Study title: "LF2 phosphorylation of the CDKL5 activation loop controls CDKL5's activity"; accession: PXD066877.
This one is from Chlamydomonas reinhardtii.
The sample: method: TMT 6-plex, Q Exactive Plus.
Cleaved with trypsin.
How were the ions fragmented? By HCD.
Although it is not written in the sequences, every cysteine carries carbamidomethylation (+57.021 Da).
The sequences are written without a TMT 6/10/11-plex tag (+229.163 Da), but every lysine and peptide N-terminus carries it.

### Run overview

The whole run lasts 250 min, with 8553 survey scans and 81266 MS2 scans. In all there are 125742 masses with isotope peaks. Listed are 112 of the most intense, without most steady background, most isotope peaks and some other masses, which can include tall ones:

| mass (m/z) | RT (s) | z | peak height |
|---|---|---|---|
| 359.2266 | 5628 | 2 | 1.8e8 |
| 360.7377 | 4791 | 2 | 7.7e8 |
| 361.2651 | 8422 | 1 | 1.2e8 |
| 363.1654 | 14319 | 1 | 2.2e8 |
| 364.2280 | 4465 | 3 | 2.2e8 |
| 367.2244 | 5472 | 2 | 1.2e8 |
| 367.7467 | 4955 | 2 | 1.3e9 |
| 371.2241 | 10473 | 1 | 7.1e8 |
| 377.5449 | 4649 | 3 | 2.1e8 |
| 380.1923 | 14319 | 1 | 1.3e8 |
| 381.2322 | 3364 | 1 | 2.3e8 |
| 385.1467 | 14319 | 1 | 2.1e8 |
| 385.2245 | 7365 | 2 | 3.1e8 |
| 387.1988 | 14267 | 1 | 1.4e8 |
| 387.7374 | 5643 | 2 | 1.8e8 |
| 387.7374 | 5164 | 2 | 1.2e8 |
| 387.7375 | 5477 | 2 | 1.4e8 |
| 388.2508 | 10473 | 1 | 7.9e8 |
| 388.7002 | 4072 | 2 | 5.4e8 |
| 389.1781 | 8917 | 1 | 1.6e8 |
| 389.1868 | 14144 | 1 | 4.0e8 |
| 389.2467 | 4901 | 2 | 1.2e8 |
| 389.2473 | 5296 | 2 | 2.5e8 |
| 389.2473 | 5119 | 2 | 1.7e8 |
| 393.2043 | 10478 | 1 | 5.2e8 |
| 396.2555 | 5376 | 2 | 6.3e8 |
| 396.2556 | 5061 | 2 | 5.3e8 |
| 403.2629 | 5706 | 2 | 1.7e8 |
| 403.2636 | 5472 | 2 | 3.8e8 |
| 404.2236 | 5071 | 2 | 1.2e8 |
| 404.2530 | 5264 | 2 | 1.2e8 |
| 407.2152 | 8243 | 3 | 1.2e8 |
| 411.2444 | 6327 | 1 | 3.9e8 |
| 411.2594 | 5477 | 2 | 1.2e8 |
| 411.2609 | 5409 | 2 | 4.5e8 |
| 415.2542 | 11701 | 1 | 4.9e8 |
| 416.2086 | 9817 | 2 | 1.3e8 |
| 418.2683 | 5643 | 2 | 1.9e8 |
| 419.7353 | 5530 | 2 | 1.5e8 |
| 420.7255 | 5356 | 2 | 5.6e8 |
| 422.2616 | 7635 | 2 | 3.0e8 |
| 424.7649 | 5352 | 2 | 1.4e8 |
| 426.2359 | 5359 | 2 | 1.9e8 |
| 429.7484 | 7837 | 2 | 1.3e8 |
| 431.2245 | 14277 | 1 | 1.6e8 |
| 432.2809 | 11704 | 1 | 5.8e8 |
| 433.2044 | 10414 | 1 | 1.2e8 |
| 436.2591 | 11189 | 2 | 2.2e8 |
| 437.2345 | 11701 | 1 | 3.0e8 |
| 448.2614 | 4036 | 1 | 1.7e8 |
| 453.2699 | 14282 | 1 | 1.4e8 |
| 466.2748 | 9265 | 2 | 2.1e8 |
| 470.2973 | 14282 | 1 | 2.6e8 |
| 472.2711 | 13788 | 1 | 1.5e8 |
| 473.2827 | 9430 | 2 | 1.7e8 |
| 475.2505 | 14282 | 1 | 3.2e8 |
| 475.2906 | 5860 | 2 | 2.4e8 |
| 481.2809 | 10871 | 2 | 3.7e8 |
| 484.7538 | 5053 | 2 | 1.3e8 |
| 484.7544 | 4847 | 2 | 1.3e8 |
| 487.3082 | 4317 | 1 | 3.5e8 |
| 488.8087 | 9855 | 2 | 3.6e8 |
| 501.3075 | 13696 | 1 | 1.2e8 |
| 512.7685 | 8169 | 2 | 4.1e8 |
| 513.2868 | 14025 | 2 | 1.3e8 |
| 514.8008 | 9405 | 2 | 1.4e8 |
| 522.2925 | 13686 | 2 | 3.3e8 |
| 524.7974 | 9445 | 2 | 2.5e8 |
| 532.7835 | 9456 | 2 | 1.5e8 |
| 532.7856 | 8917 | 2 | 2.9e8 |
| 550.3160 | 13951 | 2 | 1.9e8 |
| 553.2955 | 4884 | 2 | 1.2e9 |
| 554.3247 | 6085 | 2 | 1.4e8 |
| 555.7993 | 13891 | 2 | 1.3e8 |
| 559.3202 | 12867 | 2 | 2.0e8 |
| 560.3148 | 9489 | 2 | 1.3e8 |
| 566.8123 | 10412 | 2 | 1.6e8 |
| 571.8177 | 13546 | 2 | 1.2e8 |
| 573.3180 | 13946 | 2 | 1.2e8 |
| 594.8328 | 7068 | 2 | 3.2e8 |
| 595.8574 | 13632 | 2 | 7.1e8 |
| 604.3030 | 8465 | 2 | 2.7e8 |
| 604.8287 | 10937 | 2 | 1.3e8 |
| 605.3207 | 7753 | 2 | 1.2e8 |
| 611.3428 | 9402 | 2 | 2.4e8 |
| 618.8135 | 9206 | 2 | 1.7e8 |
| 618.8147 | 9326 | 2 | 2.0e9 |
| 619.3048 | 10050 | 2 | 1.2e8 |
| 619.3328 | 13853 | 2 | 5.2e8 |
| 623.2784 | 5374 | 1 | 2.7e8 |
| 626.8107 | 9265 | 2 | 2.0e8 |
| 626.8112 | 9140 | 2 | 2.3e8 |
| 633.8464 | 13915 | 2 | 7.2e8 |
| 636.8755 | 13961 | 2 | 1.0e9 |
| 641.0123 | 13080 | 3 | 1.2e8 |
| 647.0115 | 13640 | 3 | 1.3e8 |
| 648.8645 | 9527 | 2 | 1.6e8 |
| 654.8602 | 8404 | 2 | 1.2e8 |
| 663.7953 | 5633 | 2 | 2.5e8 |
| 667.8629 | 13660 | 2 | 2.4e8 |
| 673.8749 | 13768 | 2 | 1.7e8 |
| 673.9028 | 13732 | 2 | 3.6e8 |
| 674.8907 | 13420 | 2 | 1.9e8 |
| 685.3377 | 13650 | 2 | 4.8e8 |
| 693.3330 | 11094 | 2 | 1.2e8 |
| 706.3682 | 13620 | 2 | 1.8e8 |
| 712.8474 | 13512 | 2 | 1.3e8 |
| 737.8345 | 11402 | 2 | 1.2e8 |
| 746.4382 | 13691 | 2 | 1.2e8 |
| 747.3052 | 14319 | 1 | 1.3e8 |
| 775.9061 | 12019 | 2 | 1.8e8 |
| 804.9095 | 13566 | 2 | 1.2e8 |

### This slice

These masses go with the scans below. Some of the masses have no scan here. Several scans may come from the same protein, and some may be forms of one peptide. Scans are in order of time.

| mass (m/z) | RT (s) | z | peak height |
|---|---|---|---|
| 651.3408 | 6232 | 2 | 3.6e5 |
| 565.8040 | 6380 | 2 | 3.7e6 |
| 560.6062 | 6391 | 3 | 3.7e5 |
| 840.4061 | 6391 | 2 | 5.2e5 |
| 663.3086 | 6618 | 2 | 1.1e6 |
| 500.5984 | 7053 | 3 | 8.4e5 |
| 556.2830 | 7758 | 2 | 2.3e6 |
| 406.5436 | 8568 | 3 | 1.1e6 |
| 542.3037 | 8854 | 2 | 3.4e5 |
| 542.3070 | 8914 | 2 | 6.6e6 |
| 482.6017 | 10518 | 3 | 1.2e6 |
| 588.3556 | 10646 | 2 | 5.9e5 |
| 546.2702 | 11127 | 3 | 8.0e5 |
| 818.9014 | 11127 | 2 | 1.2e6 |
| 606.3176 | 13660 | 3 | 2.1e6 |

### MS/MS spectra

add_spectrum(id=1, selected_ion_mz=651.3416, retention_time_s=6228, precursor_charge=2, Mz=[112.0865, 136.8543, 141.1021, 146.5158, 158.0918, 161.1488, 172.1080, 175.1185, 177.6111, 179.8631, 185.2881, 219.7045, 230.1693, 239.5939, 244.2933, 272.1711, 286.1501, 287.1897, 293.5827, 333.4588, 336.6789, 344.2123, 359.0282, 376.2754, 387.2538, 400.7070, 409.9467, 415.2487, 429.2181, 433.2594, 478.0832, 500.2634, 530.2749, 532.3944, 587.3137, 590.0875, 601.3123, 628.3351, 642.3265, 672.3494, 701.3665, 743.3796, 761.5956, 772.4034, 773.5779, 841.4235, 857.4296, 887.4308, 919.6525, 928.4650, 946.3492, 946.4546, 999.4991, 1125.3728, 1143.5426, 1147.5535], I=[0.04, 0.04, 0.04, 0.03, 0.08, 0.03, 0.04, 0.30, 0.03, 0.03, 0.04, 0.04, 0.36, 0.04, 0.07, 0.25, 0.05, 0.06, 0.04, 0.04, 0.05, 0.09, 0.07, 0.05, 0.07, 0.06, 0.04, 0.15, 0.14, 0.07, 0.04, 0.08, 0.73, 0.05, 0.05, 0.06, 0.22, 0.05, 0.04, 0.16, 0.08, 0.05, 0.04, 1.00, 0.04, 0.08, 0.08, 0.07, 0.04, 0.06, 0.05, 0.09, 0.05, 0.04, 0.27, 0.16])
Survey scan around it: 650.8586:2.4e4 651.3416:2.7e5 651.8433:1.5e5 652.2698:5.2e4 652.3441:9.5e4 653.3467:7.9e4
Fragment matches: 175.12 y1 | 701.37 y9 | 772.40 y10 | 887.43 y11 | 287.19 b1 | 344.21 b2 | 415.25 b3 | 530.27 b4 | 601.31 b5 | 672.35 b6 | 743.38 b7 | 857.43 b9 | 928.47 b10 | 999.50 b11 | 158.09 y1-NH3 | 286.15 y3-NH3 | 387.25 a3 | 112.09 imm R-NH3 | 230.17 cleaved tag
Proposed peptide: GGAN(+0.98)AAAGGAAAGR (0.99)
Source protein: Uncharacterized protein (CHLRE_06g305000v5, A0A2K3DR79)

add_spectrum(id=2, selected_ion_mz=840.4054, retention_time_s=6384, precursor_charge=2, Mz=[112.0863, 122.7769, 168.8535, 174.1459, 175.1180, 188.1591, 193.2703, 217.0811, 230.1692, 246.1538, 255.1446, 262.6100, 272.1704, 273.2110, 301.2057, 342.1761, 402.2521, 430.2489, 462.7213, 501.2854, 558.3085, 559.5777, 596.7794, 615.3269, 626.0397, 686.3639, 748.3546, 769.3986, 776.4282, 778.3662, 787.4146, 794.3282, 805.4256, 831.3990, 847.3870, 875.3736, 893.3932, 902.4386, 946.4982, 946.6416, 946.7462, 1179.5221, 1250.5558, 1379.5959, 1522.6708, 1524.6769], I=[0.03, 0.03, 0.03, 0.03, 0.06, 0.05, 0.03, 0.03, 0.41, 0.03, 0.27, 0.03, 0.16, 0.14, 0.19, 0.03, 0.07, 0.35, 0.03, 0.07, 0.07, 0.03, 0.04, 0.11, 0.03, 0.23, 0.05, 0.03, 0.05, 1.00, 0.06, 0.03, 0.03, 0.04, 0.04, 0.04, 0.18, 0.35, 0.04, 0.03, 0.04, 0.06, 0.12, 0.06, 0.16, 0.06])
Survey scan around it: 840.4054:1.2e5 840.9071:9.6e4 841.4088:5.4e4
Fragment matches: 175.12 y1 | 272.17 y2 | 778.37 y8 | 893.39 y9 | 1179.52 y13 | 1250.56 y14 | 1379.60 y15 | 301.21 b1 | 430.25 b2 | 501.29 b3 | 558.31 b4 | 615.33 b5 | 686.36 b6 | 787.41 b7 | 902.44 b8 | 255.14 y2-NH3 | 342.18 y3-NH3 | 769.40 b7-H2O | 273.21 a1 | 402.25 a2 | 831.40 p-H2O^2 | 217.08 internal TN(+0.98) | 112.09 imm R-NH3 | 230.17 cleaved tag
Proposed peptide: AEAGGATN(+0.98)GSSTSSPR (0.99)
Source protein: PLAT domain-containing protein (CHLRE_03g166800v5, A0A2K3DWS6)

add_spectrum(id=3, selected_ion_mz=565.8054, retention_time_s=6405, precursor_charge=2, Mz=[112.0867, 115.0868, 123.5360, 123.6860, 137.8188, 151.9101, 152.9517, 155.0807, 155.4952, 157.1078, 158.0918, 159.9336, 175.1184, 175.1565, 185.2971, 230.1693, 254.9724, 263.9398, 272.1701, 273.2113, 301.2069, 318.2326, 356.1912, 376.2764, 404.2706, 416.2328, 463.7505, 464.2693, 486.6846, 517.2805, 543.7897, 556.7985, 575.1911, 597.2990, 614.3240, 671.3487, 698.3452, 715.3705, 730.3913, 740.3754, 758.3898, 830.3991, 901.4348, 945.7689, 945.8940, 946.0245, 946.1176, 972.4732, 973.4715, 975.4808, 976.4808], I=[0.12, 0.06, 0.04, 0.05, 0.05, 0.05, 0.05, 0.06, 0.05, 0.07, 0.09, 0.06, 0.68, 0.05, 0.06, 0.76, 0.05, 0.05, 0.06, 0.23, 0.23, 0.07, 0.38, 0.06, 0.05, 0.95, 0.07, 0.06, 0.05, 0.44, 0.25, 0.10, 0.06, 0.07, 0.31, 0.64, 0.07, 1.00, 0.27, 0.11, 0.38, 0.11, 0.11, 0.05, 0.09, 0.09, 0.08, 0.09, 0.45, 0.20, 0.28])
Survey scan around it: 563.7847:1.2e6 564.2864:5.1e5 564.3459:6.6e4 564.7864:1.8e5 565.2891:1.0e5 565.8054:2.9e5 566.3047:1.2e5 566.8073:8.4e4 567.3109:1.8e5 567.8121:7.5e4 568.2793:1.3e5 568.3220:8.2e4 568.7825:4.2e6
Fragment matches: 175.12 y1 | 715.37 y7 | 830.40 y8 | 301.21 b1 | 416.23 b2 | 517.28 b3 | 671.35 b5 | 758.39 b6 | 157.11 y1-H2O | 158.09 y1-NH3 | 356.19 y3-NH3 | 597.30 y6-NH3 | 698.35 y7-NH3 | 740.38 b6-H2O | 273.21 a1 | 730.39 a6 | 556.80 p-H2O^2 | 155.08 internal PG | 112.09 imm R-NH3 | 230.17 cleaved tag
Proposed peptide: ADTPGSPTR (0.95)
Source protein: Uncharacterized protein (CHLRE_01g040600v5, A0A2K3E7E5)

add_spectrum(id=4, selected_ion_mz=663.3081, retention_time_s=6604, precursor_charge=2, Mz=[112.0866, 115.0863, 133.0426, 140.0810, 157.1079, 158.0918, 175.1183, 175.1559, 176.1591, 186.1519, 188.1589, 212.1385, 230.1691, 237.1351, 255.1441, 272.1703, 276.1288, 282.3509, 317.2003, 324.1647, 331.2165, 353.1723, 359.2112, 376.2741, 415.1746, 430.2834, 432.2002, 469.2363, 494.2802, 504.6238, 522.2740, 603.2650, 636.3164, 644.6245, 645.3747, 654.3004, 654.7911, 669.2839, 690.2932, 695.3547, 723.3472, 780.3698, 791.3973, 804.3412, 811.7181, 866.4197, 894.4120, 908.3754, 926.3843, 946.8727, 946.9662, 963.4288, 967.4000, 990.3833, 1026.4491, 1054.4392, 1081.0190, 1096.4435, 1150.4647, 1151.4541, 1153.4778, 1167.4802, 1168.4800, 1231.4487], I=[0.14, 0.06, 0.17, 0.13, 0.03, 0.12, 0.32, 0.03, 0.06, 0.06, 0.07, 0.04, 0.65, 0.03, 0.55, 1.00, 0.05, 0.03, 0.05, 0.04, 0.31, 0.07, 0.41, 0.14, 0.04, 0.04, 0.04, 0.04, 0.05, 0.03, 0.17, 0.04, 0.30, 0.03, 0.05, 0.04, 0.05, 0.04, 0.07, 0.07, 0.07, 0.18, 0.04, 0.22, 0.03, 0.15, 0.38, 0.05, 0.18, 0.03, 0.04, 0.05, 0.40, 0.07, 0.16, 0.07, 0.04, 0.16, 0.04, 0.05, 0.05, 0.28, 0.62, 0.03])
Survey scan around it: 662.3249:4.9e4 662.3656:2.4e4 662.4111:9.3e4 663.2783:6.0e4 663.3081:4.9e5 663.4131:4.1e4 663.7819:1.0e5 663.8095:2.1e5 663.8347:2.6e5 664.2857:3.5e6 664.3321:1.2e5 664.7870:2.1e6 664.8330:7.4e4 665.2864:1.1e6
Fragment matches: 175.12 y1 | 272.17 y2 | 432.20 y3 | 603.27 y5 | 690.29 y6 | 804.34 y7 | 967.40 y8 | 359.21 b1 | 522.27 b2 | 636.32 b3 | 723.35 b4 | 780.37 b5 | 894.41 b6 | 1054.44 b7 | 157.11 y1-H2O | 158.09 y1-NH3 | 255.14 y2-NH3 | 415.17 y3-NH3 | 331.22 a1 | 494.28 a2 | 695.35 a4 | 866.42 a6 | 1026.45 a7 | 654.30 p-H2O^2 | 654.79 p-NH3^2 | 112.09 imm R-NH3 | 133.04 imm C(cam) | 230.17 cleaved tag
Proposed peptide: EYNSGNCPR (0.99)
Source protein: Uncharacterized protein (CHLRE_01g040600v5, A0A2K3E7E5)

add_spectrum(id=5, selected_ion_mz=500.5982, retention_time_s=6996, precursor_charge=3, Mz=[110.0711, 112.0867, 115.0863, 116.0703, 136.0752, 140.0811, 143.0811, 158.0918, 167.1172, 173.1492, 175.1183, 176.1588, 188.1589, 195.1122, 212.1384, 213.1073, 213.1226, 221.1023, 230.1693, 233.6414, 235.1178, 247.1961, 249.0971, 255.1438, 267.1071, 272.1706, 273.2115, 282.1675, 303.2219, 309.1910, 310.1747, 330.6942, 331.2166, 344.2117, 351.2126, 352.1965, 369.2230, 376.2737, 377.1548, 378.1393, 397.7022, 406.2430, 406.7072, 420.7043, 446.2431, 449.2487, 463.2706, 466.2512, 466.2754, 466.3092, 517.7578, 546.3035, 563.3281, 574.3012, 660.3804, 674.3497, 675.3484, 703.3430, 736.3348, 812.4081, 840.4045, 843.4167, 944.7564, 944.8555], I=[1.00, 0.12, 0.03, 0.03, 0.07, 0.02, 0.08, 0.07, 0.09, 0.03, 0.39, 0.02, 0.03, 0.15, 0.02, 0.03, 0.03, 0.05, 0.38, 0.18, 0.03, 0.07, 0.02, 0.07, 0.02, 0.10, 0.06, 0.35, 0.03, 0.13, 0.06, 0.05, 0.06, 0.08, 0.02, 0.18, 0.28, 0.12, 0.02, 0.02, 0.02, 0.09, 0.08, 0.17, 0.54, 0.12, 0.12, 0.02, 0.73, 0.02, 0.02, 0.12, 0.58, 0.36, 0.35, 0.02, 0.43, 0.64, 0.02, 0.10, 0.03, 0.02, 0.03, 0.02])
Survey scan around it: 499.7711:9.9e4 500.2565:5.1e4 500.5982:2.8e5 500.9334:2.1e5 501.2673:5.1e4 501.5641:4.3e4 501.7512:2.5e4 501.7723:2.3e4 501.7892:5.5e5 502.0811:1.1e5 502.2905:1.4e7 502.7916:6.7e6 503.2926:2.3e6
Fragment matches: 175.12 y1 | 272.17 y2 | 369.22 y3 | 466.28 y4 | 233.64 y4^2 | 563.33 y5 | 282.17 y5^2 | 660.38 y6 | 330.69 y6^2 | 331.22 b1 | 446.24 b2 | 574.30 b3 | 703.34 b4 | 840.40 b5 | 420.70 b5^2 | 517.76 b7^2 | 158.09 y1-NH3 | 255.14 y2-NH3 | 351.21 y3-H2O | 352.20 y3-NH3 | 449.25 y4-NH3 | 303.22 a1 | 546.30 a3 | 675.35 a4 | 812.41 a5 | 167.12 internal PP-CO | 195.11 internal PP | 235.12 internal HP | 249.10 internal EH-H2O | 267.11 internal EH | 110.07 imm H | 112.09 imm R-NH3 | 230.17 cleaved tag
Proposed peptide: TDQEHPPPPPR (0.99)
Source protein: PLAT domain-containing protein (CHLRE_03g166800v5, A0A2K3DWS6)

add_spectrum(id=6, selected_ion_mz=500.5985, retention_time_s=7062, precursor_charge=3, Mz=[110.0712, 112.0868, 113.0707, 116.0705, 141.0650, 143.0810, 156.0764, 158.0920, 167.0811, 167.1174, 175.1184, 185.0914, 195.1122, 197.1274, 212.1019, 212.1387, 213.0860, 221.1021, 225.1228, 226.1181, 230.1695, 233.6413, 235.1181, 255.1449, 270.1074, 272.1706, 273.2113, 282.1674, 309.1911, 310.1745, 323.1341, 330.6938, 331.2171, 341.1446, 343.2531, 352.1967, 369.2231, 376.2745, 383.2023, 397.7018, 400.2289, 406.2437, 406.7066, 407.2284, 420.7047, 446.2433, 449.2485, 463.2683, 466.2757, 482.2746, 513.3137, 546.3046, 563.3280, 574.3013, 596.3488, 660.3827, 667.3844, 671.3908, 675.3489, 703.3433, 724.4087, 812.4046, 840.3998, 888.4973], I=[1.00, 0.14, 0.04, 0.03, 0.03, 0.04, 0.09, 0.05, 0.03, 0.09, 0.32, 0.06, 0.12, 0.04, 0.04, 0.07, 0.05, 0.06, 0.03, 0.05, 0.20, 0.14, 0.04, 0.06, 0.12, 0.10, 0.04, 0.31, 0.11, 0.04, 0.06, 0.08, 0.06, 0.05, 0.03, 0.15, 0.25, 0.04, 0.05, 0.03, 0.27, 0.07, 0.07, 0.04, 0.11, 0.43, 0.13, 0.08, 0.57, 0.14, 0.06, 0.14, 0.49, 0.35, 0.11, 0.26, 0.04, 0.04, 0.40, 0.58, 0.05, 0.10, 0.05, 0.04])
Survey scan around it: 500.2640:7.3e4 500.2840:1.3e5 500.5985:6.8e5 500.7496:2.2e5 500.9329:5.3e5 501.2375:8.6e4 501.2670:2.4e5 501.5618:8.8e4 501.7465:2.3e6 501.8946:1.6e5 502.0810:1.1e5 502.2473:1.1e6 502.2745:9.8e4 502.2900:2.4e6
Same precursor as scan 5. The peaks in common include scan 5's y2, y3, y4, y4^2, y5, y5^2, y6 and y6^2.
Fragment matches: 175.12 y1 | 272.17 y2 | 369.22 y3 | 466.28 y4 | 233.64 y4^2 | 563.33 y5 | 282.17 y5^2 | 660.38 y6 | 330.69 y6^2 | 331.22 b1 | 446.24 b2 | 574.30 b3 | 703.34 b4 | 840.40 b5 | 420.70 b5^2 | 158.09 y1-NH3 | 255.14 y2-NH3 | 352.20 y3-NH3 | 449.25 y4-NH3 | 546.30 a3 | 675.35 a4 | 812.40 a5 | 167.12 internal PP-CO | 195.11 internal PP | 235.12 internal HP | 110.07 imm H | 112.09 imm R-NH3 | 230.17 cleaved tag
Proposed peptide: TDQEHPPPPPR (0.99)
Source protein: PLAT domain-containing protein (CHLRE_03g166800v5, A0A2K3DWS6)

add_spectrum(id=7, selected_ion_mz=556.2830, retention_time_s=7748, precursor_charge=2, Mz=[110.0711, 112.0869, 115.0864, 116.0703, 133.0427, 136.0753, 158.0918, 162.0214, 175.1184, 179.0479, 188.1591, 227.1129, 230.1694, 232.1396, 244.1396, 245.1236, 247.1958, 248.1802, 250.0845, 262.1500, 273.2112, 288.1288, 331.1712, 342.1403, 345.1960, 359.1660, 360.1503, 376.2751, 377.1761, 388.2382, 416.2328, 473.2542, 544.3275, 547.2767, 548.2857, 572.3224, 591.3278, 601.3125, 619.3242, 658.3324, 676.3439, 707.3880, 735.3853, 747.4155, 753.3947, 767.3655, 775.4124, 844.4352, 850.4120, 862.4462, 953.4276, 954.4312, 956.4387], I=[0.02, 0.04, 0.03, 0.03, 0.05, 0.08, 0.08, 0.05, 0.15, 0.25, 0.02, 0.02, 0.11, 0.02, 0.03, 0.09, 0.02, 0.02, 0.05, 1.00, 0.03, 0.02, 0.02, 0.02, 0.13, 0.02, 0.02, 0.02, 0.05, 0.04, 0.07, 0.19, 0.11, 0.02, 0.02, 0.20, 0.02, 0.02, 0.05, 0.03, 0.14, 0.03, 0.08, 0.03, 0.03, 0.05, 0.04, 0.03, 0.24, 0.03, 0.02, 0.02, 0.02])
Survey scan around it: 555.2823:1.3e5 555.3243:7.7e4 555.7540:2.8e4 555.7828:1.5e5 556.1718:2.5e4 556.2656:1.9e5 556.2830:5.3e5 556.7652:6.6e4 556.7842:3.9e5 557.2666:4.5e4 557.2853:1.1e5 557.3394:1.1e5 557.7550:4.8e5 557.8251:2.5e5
Fragment matches: no assignments
Proposed peptide: no reliable match

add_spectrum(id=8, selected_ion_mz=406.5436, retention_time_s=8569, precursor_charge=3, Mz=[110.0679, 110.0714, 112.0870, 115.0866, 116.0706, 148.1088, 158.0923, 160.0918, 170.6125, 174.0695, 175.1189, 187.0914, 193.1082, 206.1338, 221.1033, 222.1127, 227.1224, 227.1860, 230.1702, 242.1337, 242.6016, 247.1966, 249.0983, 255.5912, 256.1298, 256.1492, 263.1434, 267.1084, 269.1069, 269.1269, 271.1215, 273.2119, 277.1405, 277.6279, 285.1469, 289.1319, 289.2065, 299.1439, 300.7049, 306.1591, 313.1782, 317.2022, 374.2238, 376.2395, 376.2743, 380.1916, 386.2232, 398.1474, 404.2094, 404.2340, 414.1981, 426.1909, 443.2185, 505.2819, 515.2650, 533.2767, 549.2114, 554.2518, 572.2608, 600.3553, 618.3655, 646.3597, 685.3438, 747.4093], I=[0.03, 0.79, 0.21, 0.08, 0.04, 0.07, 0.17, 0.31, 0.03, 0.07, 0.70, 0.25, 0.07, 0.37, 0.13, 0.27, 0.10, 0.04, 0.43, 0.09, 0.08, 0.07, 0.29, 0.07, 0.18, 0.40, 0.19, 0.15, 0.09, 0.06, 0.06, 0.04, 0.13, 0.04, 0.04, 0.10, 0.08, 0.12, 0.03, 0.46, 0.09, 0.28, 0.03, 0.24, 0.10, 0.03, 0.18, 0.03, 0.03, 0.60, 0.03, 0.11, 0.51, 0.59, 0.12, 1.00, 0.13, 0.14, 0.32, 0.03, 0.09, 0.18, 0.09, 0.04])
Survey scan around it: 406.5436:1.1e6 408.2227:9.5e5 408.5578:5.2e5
Fragment matches: 175.12 y1 | 306.16 y2 | 443.22 y3 | 222.11 y3^2 | 572.26 y4 | 685.34 y5 | 317.20 b1 | 404.23 b2 | 533.28 b3 | 646.36 b4 | 158.09 y1-NH3 | 289.13 y2-NH3 | 426.19 y3-NH3 | 554.25 y4-H2O | 277.63 y4-H2O^2 | 386.22 b2-H2O | 515.27 b3-H2O | 289.21 a1 | 376.24 a2 | 505.28 a3 | 618.37 a4 | 249.10 internal EH-H2O | 267.11 internal EH | 269.11 internal HM | 380.19 internal LEH | 398.15 internal EHM | 110.07 imm H | 112.09 imm R-NH3 | 230.17 cleaved tag
Proposed peptide: SSELEHMR (0.99)
Source protein: PLAT domain-containing protein (CHLRE_03g166800v5, A0A2K3DWS6)

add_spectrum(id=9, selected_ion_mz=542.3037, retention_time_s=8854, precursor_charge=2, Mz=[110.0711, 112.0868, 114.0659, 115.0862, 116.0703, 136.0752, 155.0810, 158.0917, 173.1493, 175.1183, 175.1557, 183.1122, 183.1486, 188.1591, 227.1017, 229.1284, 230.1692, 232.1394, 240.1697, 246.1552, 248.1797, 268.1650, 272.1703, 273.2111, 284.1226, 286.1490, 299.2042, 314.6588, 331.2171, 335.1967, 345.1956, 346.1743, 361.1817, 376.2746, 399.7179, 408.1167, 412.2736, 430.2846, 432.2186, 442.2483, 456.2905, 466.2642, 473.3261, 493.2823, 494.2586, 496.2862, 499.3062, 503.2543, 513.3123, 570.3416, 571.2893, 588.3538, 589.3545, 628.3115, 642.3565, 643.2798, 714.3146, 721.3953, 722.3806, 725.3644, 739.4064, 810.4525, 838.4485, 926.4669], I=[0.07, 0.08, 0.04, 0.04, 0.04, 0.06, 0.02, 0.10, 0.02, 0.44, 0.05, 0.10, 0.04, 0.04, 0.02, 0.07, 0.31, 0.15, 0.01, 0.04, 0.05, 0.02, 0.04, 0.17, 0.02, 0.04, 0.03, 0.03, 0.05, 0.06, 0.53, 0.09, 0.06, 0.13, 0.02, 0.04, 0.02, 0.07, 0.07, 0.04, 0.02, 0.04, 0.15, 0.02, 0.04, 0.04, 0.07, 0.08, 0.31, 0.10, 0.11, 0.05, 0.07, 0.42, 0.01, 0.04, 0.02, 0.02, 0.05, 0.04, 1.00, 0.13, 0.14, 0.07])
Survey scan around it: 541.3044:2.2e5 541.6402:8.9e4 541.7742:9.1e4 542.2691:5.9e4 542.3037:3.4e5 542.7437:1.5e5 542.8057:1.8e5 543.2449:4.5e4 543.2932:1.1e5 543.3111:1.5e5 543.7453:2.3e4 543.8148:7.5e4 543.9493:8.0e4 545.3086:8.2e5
Fragment matches: 175.12 y1 | 246.16 y2 | 456.29 y4 | 513.31 y5 | 642.36 y6 | 739.41 y7 | 345.20 b1 | 442.25 b2 | 571.29 b3 | 628.31 b4 | 725.36 b5 | 838.45 b6 | 158.09 y1-NH3 | 229.13 y2-NH3 | 496.29 y5-NH3 | 721.40 y7-H2O | 722.38 y7-NH3 | 810.45 a6 | 155.08 internal GP | 227.10 internal PE | 268.17 internal GPI | 284.12 internal PEG | 494.26 internal PEGPI | 112.09 imm R-NH3 | 230.17 cleaved tag
Proposed peptide: DPEGPIAR (0.99)
Source protein: Uncharacterized protein (CHLRE_01g040600v5, A0A2K3E7E5)

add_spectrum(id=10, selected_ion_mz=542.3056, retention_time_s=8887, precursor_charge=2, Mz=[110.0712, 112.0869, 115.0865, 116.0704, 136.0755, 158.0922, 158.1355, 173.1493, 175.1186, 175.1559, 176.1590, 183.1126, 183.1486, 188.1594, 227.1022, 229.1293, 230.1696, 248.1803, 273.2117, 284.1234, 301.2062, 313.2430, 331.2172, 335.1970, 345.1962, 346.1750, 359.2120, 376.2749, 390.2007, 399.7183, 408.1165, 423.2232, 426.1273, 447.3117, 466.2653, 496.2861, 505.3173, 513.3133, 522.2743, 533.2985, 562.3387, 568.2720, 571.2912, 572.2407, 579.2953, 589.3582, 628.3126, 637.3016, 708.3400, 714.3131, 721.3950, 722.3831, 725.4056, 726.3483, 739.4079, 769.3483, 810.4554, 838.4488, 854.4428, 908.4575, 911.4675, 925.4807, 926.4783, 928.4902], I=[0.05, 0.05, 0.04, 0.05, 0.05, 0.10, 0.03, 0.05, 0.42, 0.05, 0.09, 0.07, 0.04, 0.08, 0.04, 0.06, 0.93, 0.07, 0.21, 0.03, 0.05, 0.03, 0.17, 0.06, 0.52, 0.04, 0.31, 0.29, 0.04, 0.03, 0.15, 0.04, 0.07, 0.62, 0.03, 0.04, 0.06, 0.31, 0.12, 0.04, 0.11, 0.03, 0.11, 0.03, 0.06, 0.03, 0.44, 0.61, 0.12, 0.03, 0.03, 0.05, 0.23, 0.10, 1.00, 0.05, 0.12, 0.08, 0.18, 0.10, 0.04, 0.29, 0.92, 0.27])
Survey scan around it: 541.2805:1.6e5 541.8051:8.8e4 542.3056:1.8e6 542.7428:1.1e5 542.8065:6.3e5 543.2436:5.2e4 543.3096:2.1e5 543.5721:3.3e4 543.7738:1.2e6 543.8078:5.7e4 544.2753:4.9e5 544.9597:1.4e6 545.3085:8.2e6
The same precursor as scan 9. The peaks in common include scan 9's b1, b3, b4, b6, y1, y5 and y7.
Fragment matches: 175.12 y1 | 513.31 y5 | 739.41 y7 | 345.20 b1 | 571.29 b3 | 628.31 b4 | 838.45 b6 | 158.09 y1-NH3 | 229.13 y2-NH3 | 496.29 y5-NH3 | 721.40 y7-H2O | 722.38 y7-NH3 | 810.46 a6 | 533.30 p-H2O^2 | 284.12 internal PEG | 112.09 imm R-NH3 | 230.17 cleaved tag
Proposed peptide: DPEGPIAR (0.95)
Source protein: Uncharacterized protein (CHLRE_01g040600v5, A0A2K3E7E5)

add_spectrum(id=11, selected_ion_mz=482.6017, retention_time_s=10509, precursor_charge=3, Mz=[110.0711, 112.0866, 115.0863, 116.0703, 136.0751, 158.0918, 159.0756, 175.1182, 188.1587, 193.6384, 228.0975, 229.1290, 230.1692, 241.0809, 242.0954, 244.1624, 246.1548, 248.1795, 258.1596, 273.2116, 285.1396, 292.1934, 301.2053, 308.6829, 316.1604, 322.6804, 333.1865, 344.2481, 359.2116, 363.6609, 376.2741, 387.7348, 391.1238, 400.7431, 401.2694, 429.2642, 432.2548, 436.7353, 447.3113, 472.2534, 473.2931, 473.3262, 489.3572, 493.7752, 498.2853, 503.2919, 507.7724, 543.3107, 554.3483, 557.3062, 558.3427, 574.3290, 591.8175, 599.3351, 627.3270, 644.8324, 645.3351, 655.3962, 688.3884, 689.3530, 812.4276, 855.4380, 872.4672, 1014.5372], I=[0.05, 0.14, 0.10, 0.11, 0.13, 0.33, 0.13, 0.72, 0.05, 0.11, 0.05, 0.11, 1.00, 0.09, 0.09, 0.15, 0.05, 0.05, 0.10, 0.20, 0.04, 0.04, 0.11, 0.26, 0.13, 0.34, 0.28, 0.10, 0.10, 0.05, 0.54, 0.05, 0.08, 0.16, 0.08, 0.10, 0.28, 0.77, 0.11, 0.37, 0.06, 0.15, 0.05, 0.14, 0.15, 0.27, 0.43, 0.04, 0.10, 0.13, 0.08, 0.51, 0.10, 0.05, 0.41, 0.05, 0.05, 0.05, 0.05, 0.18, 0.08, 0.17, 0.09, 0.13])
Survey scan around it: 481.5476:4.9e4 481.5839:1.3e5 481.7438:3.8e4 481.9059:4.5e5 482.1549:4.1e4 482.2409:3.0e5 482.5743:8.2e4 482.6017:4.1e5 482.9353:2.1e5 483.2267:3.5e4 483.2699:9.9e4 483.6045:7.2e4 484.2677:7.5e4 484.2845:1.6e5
Fragment matches: 175.12 y1 | 246.15 y2 | 333.19 y3 | 432.25 y4 | 503.29 y5 | 574.33 y6 | 689.35 y7 | 193.64 b1^2 | 258.16 b2^2 | 322.68 b3^2 | 872.47 b5 | 436.74 b5^2 | 472.25 b6^2 | 1014.54 b7 | 507.77 b7^2 | 557.31 b8^2 | 158.09 y1-NH3 | 229.13 y2-NH3 | 316.16 y3-NH3 | 498.29 b2-NH3 | 627.33 b3-NH3 | 855.44 b5-NH3 | 591.82 b9-H2O^2 | 159.08 internal SA | 112.09 imm R-NH3 | 230.17 cleaved tag
Proposed peptide: REELDAAVSAR (0.99)
Source protein: PLAT domain-containing protein (CHLRE_03g166800v5, A0A2K3DWS6)

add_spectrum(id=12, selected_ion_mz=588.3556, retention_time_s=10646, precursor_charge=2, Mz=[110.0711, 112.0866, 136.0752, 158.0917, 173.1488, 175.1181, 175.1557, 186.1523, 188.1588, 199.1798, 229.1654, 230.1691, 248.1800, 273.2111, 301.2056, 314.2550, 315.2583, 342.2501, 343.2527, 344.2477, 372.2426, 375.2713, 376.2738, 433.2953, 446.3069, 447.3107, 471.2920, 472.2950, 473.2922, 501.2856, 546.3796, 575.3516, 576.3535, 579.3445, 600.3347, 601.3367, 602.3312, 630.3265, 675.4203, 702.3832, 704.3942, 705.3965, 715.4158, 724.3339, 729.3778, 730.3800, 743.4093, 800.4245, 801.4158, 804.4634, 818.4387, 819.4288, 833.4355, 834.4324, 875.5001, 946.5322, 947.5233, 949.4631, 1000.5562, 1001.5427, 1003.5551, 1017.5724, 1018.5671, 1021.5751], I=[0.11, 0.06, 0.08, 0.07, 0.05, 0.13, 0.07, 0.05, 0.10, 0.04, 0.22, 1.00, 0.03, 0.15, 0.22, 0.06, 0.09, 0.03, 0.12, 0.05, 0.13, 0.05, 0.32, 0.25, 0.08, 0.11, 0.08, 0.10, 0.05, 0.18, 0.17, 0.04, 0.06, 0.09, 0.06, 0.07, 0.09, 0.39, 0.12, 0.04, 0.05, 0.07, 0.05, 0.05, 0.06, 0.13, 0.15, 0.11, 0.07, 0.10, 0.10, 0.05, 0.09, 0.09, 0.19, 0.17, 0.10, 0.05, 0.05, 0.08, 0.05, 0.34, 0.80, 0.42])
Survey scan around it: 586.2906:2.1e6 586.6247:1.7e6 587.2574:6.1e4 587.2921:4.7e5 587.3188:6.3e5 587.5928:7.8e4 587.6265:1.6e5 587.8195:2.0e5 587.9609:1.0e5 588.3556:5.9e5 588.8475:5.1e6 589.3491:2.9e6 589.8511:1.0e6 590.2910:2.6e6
Fragment matches: 376.27 y1 | 433.30 y2 | 546.38 y3 | 675.42 y4 | 804.46 y5 | 875.50 y6 | 301.21 b1 | 372.24 b2 | 501.29 b3 | 630.33 b4 | 743.41 b5 | 800.42 b6 | 273.21 a1 | 344.25 a2 | 473.29 a3 | 602.33 a4 | 715.42 a5 | 579.34 p-H2O^2 | 230.17 cleaved tag
Proposed peptide: AAEEIGK (0.99)
Source protein: Uncharacterized protein (CHLRE_06g305000v5, A0A2K3DR79)

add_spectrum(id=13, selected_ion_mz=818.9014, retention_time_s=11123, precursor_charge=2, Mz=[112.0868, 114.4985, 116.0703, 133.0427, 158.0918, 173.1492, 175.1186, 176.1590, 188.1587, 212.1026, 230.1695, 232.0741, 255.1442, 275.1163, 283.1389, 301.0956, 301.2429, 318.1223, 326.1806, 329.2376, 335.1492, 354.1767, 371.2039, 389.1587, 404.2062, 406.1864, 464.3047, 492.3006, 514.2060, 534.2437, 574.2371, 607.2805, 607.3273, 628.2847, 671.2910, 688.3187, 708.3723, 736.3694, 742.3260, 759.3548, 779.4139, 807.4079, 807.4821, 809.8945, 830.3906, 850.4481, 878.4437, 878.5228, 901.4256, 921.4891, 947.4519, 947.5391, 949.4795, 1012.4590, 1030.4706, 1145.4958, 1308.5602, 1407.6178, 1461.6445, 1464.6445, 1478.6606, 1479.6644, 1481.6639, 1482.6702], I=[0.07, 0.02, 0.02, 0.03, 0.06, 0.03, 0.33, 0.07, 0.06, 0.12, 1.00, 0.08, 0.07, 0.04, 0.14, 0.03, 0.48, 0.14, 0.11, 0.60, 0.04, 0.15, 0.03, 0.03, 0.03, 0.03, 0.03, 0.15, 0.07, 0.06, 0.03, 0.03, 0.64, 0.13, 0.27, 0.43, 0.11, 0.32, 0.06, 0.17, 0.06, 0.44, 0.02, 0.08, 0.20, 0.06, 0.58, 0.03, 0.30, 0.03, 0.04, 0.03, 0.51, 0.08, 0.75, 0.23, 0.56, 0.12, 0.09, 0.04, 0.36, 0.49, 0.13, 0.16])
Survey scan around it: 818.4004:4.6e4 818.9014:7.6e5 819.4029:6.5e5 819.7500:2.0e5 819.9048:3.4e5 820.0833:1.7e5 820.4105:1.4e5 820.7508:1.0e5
Fragment matches: 175.12 y1 | 335.15 y2 | 406.19 y3 | 534.24 y5 | 688.32 y7 | 759.35 y8 | 830.39 y9 | 901.43 y10 | 1030.47 y11 | 1145.50 y12 | 1308.56 y13 | 329.24 b1 | 492.30 b2 | 607.33 b3 | 736.37 b4 | 807.41 b5 | 878.44 b6 | 949.48 b7 | 158.09 y1-NH3 | 318.12 y2-NH3 | 389.16 y3-NH3 | 574.24 y6-NH3 | 671.29 y7-NH3 | 742.33 y8-NH3 | 1012.46 y11-H2O | 301.24 a1 | 464.30 a2 | 708.37 a4 | 779.41 a5 | 850.45 a6 | 921.49 a7 | 809.89 p-H2O^2 | 212.10 internal PGG | 232.07 internal AC | 283.14 internal APGG | 354.18 internal PGGAA | 514.21 internal PGGAAC | 112.09 imm R-NH3 | 133.04 imm C(cam) | 230.17 cleaved tag
Proposed peptide: VYDEAAAPGGAACR (0.99)
Source protein: Uncharacterized protein (CHLRE_06g305000v5, A0A2K3DR79)

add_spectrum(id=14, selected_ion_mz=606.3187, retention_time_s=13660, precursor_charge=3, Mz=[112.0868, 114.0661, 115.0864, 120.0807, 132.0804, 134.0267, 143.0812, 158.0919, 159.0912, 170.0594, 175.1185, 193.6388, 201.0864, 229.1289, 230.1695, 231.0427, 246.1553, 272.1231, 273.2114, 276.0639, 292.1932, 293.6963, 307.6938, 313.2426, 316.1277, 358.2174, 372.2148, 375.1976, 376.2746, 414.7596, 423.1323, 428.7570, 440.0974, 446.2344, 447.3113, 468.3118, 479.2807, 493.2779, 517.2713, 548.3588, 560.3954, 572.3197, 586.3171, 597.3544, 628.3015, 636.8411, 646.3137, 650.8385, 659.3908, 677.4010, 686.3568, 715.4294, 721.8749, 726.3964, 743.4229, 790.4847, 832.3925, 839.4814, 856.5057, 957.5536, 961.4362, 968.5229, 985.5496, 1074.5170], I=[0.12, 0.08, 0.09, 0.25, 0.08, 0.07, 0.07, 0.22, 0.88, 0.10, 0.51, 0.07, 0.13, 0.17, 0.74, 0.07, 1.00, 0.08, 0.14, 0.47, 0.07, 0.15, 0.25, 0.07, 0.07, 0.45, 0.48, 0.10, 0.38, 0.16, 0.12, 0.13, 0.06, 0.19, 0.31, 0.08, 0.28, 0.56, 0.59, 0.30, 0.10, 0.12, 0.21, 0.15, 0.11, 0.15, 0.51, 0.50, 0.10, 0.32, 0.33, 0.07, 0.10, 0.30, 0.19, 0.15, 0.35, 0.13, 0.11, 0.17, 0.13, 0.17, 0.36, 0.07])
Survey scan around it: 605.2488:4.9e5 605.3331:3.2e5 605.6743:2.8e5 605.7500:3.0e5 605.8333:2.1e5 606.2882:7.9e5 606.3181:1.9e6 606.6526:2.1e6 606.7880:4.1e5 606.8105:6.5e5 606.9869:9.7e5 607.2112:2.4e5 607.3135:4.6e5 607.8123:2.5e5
Fragment matches: 175.12 y1 | 246.16 y2 | 375.20 y3 | 446.23 y4 | 517.27 y5 | 646.31 y6 | 832.39 y7 | 961.44 y8 | 1074.52 y9 | 193.64 b1^2 | 307.69 b3^2 | 743.42 b4 | 372.21 b4^2 | 856.51 b5 | 428.76 b5^2 | 985.55 b6 | 493.28 b6^2 | 586.32 b7^2 | 650.84 b8^2 | 686.36 b9^2 | 721.87 b10^2 | 158.09 y1-NH3 | 229.13 y2-NH3 | 628.30 y6-H2O | 468.31 b2-NH3 | 597.35 b3-NH3 | 726.40 b4-NH3 | 839.48 b5-NH3 | 968.52 b6-NH3 | 715.43 a4 | 957.55 a6 | 115.09 internal AA-CO | 143.08 internal AA | 201.09 internal EA | 272.12 internal EAA | 316.13 internal EW | 112.09 imm R-NH3 | 159.09 imm W | 230.17 cleaved tag
Proposed peptide: RVEELEWEAAEAR (0.99)
Source protein: PLAT domain-containing protein (CHLRE_03g166800v5, A0A2K3DWS6)

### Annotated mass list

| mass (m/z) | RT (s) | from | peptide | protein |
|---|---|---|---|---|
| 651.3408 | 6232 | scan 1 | GGAN(+0.98)AAAGGAAAGR | Uncharacterized protein (A0A2K3DR79) |
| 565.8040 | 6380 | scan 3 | ADTPGSPTR | Uncharacterized protein (A0A2K3E7E5) |
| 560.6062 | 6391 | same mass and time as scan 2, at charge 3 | AEAGGATN(+0.98)GSSTSSPR | PLAT domain-containing protein (A0A2K3DWS6) |
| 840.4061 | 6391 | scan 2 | AEAGGATN(+0.98)GSSTSSPR | PLAT domain-containing protein (A0A2K3DWS6) |
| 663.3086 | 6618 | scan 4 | EYNSGNCPR | Uncharacterized protein (A0A2K3E7E5) |
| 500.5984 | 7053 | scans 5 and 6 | TDQEHPPPPPR | PLAT domain-containing protein (A0A2K3DWS6) |
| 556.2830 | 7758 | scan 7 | no label | - |
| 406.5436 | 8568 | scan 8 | SSELEHMR | PLAT domain-containing protein (A0A2K3DWS6) |
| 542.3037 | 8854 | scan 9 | DPEGPIAR | Uncharacterized protein (A0A2K3E7E5) |
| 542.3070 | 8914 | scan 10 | DPEGPIAR | Uncharacterized protein (A0A2K3E7E5) |
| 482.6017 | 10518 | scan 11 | REELDAAVSAR | PLAT domain-containing protein (A0A2K3DWS6) |
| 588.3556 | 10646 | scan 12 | AAEEIGK | Uncharacterized protein (A0A2K3DR79) |
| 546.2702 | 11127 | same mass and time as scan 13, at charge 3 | VYDEAAAPGGAACR | Uncharacterized protein (A0A2K3DR79) |
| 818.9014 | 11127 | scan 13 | VYDEAAAPGGAACR | Uncharacterized protein (A0A2K3DR79) |
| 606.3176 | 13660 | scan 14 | RVEELEWEAAEAR | PLAT domain-containing protein (A0A2K3DWS6) |

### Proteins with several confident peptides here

- Scans 1, 12 and 13: 3 peptides of Uncharacterized protein (CHLRE_06g305000v5, A0A2K3DR79). These scans cover residues 40-46, 172-185 and 270-283 of its 508 residues.
- Scans 2, 5, 6, 8, 11 and 14: 5 peptides of PLAT domain-containing protein (CHLRE_03g166800v5, A0A2K3DWS6). These scans cover residues 196-203, 399-414, 1019-1031, 1223-1233 and 1855-1865 of its 1904 residues.
- Scans 3, 4, 9 and 10: 3 peptides of Uncharacterized protein (CHLRE_01g040600v5, A0A2K3E7E5). These scans cover residues 985-993, 1385-1392 and 1514-1522 of its 1794 residues.